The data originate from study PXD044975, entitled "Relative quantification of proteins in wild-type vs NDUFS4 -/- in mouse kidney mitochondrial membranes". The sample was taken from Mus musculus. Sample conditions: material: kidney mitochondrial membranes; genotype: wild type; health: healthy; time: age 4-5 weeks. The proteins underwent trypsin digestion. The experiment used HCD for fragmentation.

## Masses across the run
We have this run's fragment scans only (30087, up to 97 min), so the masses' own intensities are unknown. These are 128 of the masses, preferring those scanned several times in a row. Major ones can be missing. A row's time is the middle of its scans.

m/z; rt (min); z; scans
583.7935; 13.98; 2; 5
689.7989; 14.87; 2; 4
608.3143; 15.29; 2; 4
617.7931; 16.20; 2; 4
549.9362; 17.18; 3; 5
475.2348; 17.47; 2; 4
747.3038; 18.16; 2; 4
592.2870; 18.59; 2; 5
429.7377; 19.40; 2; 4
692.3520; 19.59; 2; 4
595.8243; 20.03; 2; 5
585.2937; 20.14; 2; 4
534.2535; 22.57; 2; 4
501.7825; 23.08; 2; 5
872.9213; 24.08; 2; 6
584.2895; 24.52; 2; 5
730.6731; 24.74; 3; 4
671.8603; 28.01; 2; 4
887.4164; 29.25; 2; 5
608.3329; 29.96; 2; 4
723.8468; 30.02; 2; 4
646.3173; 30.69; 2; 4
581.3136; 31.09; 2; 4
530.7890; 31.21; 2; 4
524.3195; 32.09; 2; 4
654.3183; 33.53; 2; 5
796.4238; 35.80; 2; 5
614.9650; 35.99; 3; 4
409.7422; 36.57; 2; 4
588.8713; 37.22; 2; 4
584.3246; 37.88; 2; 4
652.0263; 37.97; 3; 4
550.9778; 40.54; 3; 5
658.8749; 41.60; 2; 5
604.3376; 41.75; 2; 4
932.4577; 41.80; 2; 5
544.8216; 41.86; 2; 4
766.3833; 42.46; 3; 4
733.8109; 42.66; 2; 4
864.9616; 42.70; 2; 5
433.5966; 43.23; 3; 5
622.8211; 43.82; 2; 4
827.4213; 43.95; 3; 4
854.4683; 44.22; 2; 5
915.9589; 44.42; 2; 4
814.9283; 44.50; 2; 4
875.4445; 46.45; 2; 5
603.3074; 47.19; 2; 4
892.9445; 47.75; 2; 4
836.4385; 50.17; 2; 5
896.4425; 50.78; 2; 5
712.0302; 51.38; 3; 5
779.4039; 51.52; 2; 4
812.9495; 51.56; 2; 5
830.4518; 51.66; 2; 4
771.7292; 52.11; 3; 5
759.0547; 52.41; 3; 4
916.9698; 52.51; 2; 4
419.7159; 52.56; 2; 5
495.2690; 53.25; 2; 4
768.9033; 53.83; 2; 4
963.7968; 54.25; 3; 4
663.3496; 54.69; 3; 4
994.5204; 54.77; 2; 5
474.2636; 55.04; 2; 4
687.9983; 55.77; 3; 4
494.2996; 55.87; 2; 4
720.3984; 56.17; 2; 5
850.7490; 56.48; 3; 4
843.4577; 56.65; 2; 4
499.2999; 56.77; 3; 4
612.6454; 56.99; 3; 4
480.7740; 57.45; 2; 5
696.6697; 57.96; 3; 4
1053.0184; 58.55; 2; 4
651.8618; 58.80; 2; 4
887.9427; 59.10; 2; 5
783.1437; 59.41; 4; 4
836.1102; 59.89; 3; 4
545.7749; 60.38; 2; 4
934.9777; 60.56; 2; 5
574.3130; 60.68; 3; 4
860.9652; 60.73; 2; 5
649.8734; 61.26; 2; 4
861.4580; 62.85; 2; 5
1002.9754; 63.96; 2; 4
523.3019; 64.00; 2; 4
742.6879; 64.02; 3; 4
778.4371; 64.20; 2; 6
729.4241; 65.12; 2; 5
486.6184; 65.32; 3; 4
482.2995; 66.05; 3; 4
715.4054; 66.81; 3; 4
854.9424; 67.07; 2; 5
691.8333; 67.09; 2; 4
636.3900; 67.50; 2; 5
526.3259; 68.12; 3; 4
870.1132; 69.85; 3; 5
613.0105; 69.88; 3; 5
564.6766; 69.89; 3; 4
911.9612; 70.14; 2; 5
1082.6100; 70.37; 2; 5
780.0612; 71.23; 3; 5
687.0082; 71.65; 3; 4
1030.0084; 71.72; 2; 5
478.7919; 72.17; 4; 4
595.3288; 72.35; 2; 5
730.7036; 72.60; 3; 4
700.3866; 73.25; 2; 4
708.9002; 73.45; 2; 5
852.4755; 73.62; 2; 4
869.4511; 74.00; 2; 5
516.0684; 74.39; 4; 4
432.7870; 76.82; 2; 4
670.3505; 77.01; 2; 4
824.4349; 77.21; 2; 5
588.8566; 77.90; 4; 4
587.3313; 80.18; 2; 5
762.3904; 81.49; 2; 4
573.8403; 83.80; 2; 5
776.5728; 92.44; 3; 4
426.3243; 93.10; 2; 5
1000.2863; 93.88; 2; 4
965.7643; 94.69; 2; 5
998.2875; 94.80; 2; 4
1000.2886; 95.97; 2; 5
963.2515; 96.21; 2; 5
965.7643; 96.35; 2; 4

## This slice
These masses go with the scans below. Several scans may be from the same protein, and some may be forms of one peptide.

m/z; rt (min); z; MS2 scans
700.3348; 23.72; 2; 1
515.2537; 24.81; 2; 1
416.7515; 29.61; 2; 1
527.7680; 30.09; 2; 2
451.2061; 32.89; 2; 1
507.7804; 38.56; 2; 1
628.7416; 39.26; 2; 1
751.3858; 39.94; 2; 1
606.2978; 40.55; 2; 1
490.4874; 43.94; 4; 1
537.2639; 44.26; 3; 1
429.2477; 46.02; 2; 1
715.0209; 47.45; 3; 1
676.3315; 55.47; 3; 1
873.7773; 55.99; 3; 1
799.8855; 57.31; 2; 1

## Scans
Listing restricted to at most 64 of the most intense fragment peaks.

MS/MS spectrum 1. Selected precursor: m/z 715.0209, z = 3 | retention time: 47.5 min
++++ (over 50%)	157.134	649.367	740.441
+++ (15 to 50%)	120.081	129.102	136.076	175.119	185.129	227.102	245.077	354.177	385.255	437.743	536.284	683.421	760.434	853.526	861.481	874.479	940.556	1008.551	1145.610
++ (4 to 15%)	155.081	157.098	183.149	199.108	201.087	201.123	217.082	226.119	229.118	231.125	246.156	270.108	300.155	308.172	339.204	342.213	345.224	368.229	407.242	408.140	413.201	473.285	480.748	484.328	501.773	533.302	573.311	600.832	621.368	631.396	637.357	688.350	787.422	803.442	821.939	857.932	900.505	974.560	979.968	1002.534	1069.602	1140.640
Putative peptide: ALDEYYDKHFTEFVPLR
Estimated confidence: 0.99
Source protein: V-type proton ATPase catalytic subunit A (Atp6v1a, P50516)
Matched peaks:
* 157.13 = a2
* 861.48 = y7
* 175.12 = y1
* 385.26 = y3
* 185.13 = b2
* 1008.55 = y8
* 136.08 = immonium Y
* 120.08 = immonium F
* 1145.61 = y9
* 760.43 = y6
* 300.16 = b3
* 631.40 = y5
* 979.97 = y15^2
* 637.36 = y10^2
* 573.31 = y9^2
* 368.23 = y3-NH3
* 408.14 = DEY internal
* 857.93 = y13^2
* 484.33 = y4
Probably mixed in: GIHVEIPGAQAESLGPLQVAR, charge 3, m/z 714.73; its peaks: y2 246.16, b3 308.17, y3 345.22, b4 407.24, y4 473.29, b5 536.28, b6 649.37, y6 683.42, y7 740.44, b8 803.44, y8 853.53, b9 874.48, y9 940.56, b10 1002.53, y10 1069.60, y11 1140.64

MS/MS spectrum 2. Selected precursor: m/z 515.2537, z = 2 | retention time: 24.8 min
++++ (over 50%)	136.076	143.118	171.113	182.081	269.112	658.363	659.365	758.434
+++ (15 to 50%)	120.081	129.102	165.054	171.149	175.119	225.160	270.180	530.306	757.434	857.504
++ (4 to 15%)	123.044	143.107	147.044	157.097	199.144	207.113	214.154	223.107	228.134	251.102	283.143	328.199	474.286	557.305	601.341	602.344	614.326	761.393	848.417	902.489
Putative peptide: KTGQAAGFSY
Estimated confidence: 0.85
Other contenders: anything else (0.15)
Source protein: Cytochrome c, somatic (Cycs, P62897)
Matched peaks:
* 182.08 = y1
* 136.08 = immonium Y
* 269.11 = y2
* 120.08 = immonium F
* 614.33 = b7
* 251.10 = y2-H2O
* 761.39 = b8
* 848.42 = b9
* 557.31 = b6

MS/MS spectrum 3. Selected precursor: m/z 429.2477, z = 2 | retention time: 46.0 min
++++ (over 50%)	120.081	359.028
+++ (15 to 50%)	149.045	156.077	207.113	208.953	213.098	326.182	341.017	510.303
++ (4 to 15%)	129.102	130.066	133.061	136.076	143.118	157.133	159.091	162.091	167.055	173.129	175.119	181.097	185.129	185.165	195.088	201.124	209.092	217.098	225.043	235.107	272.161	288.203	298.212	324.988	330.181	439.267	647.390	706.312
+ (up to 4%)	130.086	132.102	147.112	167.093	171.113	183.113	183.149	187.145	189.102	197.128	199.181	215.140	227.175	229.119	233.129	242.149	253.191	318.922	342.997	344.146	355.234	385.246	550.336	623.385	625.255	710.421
Putative peptide: FSIAILGH
Estimated confidence: 0.99
Source protein: Integrin alpha-1 (Itga1, Q3V3R4)
Matched peaks:
* 120.08 = immonium F
* 156.08 = y1
* 213.10 = y2
* 326.18 = y3
* 207.11 = a2
* 510.30 = y5
* 235.11 = b2
* 173.13 = SI-CO internal
* 157.13 = IA-CO internal
* 195.09 = y2-H2O
* 201.12 = SI internal
* 439.27 = y4
* 185.13 = IA internal
* 272.16 = SIA internal
* 298.21 = IAI internal
* 217.10 = b2-H2O
* 330.18 = b3-H2O
* 143.12 = LG-CO internal
* 623.39 = y6
* 710.42 = y7
* 355.23 = AILG internal
* 183.11 = SI-H2O internal
* 199.18 = IL-CO internal
* 171.11 = LG internal
* 385.25 = SIAI internal
* 227.18 = IL internal

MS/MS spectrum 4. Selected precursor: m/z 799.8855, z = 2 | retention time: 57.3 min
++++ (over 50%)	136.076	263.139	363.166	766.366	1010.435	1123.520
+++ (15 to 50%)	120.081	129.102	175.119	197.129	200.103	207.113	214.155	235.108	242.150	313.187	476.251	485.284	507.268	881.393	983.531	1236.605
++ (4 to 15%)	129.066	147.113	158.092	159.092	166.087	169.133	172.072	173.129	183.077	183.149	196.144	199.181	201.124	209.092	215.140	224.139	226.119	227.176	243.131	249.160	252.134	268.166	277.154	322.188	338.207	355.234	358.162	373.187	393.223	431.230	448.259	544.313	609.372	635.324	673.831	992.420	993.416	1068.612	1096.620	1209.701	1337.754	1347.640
Putative peptide: YAQLLEDMQNAFR
Estimated confidence: 0.99
Source protein: V-type proton ATPase catalytic subunit A (Atp6v1a, P50516)
Matched peaks:
* 363.17 = b3
* 136.08 = immonium Y
* 1123.52 = y9
* 1010.44 = y8
* 766.37 = y6
* 881.39 = y7
* 207.11 = a2
* 235.11 = b2
* 175.12 = y1
* 1236.61 = y10
* 120.08 = immonium F
* 242.15 = QL internal
* 200.10 = AQ internal
* 313.19 = AQL internal
* 476.25 = b4
* 507.27 = y4
* 214.16 = QL-CO internal
* 322.19 = y2
* 635.32 = y5
* 393.22 = y3
* 355.23 = QLL internal
* 673.83 = y11-H2O^2
* 199.18 = LL-CO internal
* 227.18 = LL internal
* 993.42 = y8-NH3
* 992.42 = y8-H2O
* 158.09 = y1-NH3
* 1347.64 = y11-NH3
* 358.16 = LED internal

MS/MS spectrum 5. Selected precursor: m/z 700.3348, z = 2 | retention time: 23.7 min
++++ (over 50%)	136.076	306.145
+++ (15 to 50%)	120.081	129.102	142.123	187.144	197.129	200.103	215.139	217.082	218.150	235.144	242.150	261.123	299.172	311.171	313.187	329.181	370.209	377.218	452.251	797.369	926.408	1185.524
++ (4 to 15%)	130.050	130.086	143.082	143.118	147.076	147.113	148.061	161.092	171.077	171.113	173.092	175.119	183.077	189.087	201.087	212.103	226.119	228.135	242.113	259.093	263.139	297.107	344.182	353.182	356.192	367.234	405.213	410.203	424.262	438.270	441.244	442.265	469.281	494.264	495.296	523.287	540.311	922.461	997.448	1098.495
Putative peptide: ITSTAESTDFEAK
Estimated confidence: 0.99
Source protein: Solute carrier organic anion transporter family member 4C1 (Slco4c1, Q8BGD4)
Matched peaks:
* 187.14 = a2
* 129.10 = y1-H2O
* 215.14 = b2
* 197.13 = b2-H2O
* 797.37 = y7
* 926.41 = y8
* 329.18 = y3-H2O
* 1185.52 = y11
* 120.08 = immonium F
* 218.15 = y2
* 997.45 = y9
* 494.26 = y4
* 147.11 = y1
* 130.09 = y1-NH3
* 1098.50 = y10

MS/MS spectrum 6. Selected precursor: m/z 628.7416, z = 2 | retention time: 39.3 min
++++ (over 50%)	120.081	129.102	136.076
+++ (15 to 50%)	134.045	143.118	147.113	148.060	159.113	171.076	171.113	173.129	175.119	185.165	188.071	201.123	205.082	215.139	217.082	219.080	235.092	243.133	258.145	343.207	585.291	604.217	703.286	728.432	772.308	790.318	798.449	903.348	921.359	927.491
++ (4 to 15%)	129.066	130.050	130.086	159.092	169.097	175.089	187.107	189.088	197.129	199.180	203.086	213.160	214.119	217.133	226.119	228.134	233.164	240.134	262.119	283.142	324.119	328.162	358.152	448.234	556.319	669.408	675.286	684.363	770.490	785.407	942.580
Putative peptide: DMGYHVSMMAD
Estimated confidence: 0.98
Source protein: V-type proton ATPase catalytic subunit A (Atp6v1a, P50516)
Matched peaks:
* 136.08 = immonium Y
* 205.08 = y2
* 134.05 = y1
* 903.35 = b8-H2O
* 790.32 = b7
* 219.08 = a2
* 703.29 = b6
* 921.36 = b8
* 604.22 = b5
* 772.31 = b7-H2O
* 675.29 = a6
* 358.15 = GYH internal

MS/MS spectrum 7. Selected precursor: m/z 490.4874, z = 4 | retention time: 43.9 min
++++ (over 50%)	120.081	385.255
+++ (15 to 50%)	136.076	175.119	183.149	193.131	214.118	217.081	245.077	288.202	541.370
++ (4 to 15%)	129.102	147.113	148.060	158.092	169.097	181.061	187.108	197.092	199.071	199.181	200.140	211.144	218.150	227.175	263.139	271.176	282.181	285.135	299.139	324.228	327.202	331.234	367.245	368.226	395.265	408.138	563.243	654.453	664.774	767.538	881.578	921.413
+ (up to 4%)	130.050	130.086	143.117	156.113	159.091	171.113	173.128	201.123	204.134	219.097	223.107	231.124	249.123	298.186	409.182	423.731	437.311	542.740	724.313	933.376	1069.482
Putative peptide: DEYYDKHFTEFVPLR
Estimated confidence: 0.90
Source protein: V-type proton ATPase catalytic subunit A (Atp6v1a, P50516)
Matched peaks:
* 385.26 = y3
* 120.08 = immonium F
* 175.12 = y1
* 136.08 = immonium Y
* 245.08 = b2
* 217.08 = a2
* 193.13 = y3^2
* 288.20 = y2
* 183.15 = PL-CO internal
* 211.14 = PL internal
* 408.14 = b3
* 158.09 = y1-NH3
* 285.14 = HF internal
* 368.23 = y3-NH3
* 271.18 = y2-NH3
* 664.77 = b10^2
* 367.25 = y3-H2O
* 249.12 = FT internal
* 933.38 = b7-H2O

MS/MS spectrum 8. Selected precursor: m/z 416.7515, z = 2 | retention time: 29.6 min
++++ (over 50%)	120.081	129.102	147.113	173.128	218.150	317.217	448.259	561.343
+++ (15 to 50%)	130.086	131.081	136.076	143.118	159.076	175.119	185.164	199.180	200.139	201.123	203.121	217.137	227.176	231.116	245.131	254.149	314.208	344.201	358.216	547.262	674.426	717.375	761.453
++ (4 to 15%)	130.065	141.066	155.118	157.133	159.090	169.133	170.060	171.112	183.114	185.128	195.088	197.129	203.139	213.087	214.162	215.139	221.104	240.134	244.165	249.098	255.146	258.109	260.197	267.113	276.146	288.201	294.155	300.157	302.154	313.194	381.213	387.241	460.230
Putative peptide: ASLLAMVK
Estimated confidence: 0.98
Source protein: Meiotic recombination protein SPO11 (Spo11, Q9WTK8)
Matched peaks:
* 129.10 = y1-H2O
* 561.34 = y5
* 448.26 = y4
* 147.11 = y1
* 131.08 = a2
* 130.09 = y1-NH3
* 674.43 = y6
* 159.08 = b2
* 254.15 = b3-H2O
* 761.45 = y7
* 314.21 = SLL internal
* 141.07 = b2-H2O
* 302.15 = AMV internal
* 244.17 = a3

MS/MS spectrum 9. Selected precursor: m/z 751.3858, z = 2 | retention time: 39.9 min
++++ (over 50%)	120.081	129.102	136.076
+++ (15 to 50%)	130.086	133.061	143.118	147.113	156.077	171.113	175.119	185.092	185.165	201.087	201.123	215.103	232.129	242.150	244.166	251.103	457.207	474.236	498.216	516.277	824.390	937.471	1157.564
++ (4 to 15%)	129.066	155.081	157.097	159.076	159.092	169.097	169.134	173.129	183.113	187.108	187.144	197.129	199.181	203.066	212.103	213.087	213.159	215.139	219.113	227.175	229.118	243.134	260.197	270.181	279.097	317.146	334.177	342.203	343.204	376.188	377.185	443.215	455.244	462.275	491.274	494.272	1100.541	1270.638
Putative peptide: VGSHITGGDIYGIVN
Estimated confidence: 0.99
Source protein: V-type proton ATPase catalytic subunit A (Atp6v1a, P50516)
Matched peaks:
* 136.08 = immonium Y
* 129.10 = a2
* 133.06 = y1
* 232.13 = y2
* 1157.56 = b12
* 937.47 = b10
* 824.39 = b9
* 215.10 = y2-NH3
* 157.10 = b2
* 494.27 = b5
* 270.18 = GIV internal
* 1100.54 = b11
* 334.18 = IYG internal
* 1270.64 = b13

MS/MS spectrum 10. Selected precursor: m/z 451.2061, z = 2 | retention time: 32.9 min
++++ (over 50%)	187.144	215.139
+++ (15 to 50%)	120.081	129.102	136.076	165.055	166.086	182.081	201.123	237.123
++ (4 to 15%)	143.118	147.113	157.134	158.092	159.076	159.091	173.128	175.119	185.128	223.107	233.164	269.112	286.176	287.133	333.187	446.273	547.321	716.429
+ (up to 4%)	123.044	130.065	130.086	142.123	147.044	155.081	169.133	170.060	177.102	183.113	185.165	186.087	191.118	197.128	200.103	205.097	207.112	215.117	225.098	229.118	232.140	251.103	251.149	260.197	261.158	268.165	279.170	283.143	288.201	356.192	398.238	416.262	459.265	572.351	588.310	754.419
Putative peptide: TGQAAGFSY
Estimated confidence: 0.25
Other contenders: anything else (0.75)
Source protein: Cytochrome c, somatic (Cycs, P62897), if the peptide is right
Matched peaks:
* 136.08 = immonium Y
* 120.08 = immonium F
* 182.08 = y1
* 269.11 = y2
* 287.13 = b3
* 159.08 = b2
* 251.10 = y2-H2O
* 200.10 = AAG internal

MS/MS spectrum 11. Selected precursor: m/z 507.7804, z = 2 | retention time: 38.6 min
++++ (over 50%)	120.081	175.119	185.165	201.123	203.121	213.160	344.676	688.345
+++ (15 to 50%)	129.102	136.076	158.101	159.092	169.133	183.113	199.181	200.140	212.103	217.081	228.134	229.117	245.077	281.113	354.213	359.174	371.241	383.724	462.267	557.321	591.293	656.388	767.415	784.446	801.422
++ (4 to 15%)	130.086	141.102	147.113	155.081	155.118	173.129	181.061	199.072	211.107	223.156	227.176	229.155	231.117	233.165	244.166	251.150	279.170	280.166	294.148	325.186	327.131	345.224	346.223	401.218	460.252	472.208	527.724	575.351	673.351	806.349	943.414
Putative peptide: MVQVWPVR
Estimated confidence: 0.99
Source protein: V-type proton ATPase catalytic subunit A (Atp6v1a, P50516)
Matched peaks:
* 203.12 = a2
* 175.12 = y1
* 784.45 = y6
* 557.32 = y4
* 371.24 = y3
* 656.39 = y5
* 159.09 = immonium W
* 359.17 = b3
* 354.21 = y3-NH3
* 767.42 = y6-NH3
* 231.12 = b2

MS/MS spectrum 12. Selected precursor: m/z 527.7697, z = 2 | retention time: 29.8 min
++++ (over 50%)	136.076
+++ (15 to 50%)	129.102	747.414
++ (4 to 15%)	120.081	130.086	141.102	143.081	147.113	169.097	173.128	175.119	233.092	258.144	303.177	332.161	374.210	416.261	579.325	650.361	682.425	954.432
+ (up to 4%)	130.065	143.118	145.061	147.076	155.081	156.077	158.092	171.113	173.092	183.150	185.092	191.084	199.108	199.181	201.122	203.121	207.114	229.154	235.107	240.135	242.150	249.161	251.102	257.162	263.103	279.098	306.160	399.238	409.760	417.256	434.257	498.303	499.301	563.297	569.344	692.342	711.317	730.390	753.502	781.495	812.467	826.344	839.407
Putative peptide: SGYPAYLGAR
Estimated confidence: 0.99
Source protein: V-type proton ATPase catalytic subunit A (Atp6v1a, P50516)
Matched peaks:
* 136.08 = immonium Y
* 747.41 = y7
* 579.33 = y5
* 650.36 = y6
* 175.12 = y1
* 374.21 = y7^2
* 141.10 = PA-CO internal
* 169.10 = PA internal
* 416.26 = y4
* 303.18 = y3
* 332.16 = YPA internal
* 235.11 = AY internal
* 171.11 = LG internal
* 207.11 = AY-CO internal
* 143.12 = LG-CO internal
* 158.09 = y1-NH3
* 730.39 = y7-NH3
* 145.06 = b2
* 242.15 = LGA internal
* 399.24 = y4-NH3

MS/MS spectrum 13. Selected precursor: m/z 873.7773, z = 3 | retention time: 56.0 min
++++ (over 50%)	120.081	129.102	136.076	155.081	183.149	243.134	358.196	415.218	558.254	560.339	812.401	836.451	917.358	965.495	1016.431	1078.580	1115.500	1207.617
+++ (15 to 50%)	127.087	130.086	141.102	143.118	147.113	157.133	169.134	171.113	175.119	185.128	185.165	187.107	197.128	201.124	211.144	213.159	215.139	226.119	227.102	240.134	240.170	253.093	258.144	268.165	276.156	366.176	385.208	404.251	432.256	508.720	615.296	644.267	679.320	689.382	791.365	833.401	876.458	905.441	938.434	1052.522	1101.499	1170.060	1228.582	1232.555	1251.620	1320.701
Putative peptide: IAPPGNYDASDVVLELEFEGVKEK
Estimated confidence: 0.99
Source protein: V-type proton ATPase catalytic subunit A (Atp6v1a, P50516)
Matched peaks:
* 129.10 = y1-H2O
* 965.50 = y8
* 120.08 = immonium F
* 136.08 = immonium Y
* 836.45 = y7
* 1078.58 = y9
* 560.34 = y5
* 812.40 = y22^3
* 1207.62 = y10
* 404.25 = y3
* 147.11 = y1
* 157.13 = a2
* 366.18 = PPGN internal
* 1320.70 = y11
* 185.13 = b2
* 258.14 = y2-H2O
* 130.09 = y1-NH3
* 689.38 = y6
* 276.16 = y2
* 644.27 = PPGNYD internal

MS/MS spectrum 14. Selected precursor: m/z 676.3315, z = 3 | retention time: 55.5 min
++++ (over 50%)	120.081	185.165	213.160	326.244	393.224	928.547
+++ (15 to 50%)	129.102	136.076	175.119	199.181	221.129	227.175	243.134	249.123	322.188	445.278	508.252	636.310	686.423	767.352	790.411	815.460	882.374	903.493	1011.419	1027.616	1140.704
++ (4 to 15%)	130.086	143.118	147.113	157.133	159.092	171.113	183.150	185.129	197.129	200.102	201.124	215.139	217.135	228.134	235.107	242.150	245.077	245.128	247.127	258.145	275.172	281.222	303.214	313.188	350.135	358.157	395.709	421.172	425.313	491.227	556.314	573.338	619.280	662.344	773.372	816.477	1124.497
Relative to scan 4, the neutral mass is about 428.22 Da heavier. Recurring here: that scan's y1, y2 and y3.
Putative peptide: IKADYAQLLEDMQN(deam)AFR
Estimated confidence: 0.90
Source protein: V-type proton ATPase catalytic subunit A (Atp6v1a, P50516)
Matched peaks:
* 393.22 = y3
* 120.08 = immonium F
* 508.25 = y4
* 136.08 = immonium Y
* 175.12 = y1
* 790.41 = b7
* 1011.42 = y8
* 882.37 = y7
* 636.31 = y5
* 767.35 = y6
* 903.49 = b8
* 322.19 = y2
* 619.28 = y5-NH3
* 350.14 = ADY internal
* 395.71 = b7^2
* 1124.50 = y9
* 313.19 = AQL internal
* 491.23 = y4-NH3
* 421.17 = ADYA internal

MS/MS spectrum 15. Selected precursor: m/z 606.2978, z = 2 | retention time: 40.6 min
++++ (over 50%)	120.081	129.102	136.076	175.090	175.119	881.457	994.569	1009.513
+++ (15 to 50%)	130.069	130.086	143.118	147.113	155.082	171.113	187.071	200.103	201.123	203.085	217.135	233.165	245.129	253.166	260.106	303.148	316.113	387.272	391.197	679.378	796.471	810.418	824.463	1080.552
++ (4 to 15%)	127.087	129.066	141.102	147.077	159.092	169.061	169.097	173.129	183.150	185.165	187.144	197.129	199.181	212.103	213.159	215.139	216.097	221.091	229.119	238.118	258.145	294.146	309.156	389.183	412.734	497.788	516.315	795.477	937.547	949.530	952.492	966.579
Putative peptide: MAGAAMYELVR
Estimated confidence: 0.99
Source protein: V-type proton ATPase catalytic subunit A (Atp6v1a, P50516)
Matched peaks:
* 175.09 = a2
* 136.08 = immonium Y
* 1009.51 = y9
* 881.46 = y7
* 175.12 = y1
* 260.11 = b3
* 810.42 = y6
* 679.38 = y5
* 203.09 = b2
* 1080.55 = y10
* 200.10 = AGA internal
* 387.27 = y3
* 516.32 = y4
* 952.49 = y8

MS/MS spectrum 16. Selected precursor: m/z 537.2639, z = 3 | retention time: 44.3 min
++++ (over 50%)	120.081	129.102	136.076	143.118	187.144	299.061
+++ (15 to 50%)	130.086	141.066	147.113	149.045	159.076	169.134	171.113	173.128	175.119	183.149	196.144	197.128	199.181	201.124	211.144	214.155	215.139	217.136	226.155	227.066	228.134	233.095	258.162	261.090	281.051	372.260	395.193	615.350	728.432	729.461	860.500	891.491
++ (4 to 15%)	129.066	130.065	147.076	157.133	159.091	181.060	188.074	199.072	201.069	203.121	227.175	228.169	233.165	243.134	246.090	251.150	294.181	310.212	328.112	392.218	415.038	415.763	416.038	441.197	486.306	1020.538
Putative peptide: EDTLMEYLENPKK
Estimated confidence: 0.99
Source protein: Cytochrome c, somatic (Cycs, P62897)
Matched peaks:
* 129.10 = y1-H2O
* 136.08 = immonium Y
* 147.11 = y1
* 372.26 = y3
* 891.49 = y7
* 130.09 = y1-NH3
* 728.43 = y6
* 615.35 = y5
* 227.07 = b2-H2O
* 486.31 = y4
* 1020.54 = y8
* 328.11 = b3-H2O
* 441.20 = b4-H2O

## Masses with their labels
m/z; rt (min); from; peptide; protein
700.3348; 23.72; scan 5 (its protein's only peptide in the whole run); ITSTAESTDFEAK; Slco4c1 (rests on one peptide)
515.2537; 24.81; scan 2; KTGQAAGFSY; Cycs
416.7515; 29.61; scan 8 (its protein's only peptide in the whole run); ASLLAMVK; Spo11 (rests on one peptide)
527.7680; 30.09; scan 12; SGYPAYLGAR; Atp6v1a
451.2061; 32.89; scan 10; TGQAAGFSY (only a guess); Cycs, if the peptide is right
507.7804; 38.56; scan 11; MVQVWPVR; Atp6v1a
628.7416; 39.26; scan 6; DMGYHVSMMAD; Atp6v1a
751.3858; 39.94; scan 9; VGSHITGGDIYGIVN; Atp6v1a
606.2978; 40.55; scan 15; MAGAAMYELVR; Atp6v1a
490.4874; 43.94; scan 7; DEYYDKHFTEFVPLR; Atp6v1a
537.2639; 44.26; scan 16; EDTLMEYLENPKK; Cycs
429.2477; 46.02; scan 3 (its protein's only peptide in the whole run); FSIAILGH; Itga1 (rests on one peptide)
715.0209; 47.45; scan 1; ALDEYYDKHFTEFVPLR; Atp6v1a
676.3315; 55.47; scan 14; IKADYAQLLEDMQN(deam)AFR; Atp6v1a
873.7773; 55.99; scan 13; IAPPGNYDASDVVLELEFEGVKEK; Atp6v1a
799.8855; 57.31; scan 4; YAQLLEDMQNAFR; Atp6v1a

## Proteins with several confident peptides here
- Scans 1, 4, 6, 7, 9, 11, 12, 13, 14 and 15: 10 peptides of V-type proton ATPase catalytic subunit A (Atp6v1a, P50516). These scans cover residues 34-44, 143-157, 179-202, 205-212, 339-349, 372-381, 460-476 and 597-613 of its 617 residues.
- Scans 2 and 16: 2 peptides of Cytochrome c, somatic (Cycs, P62897). These scans cover residues 40-49 and 62-74 of its 105 residues. Scan 10 may belong here too.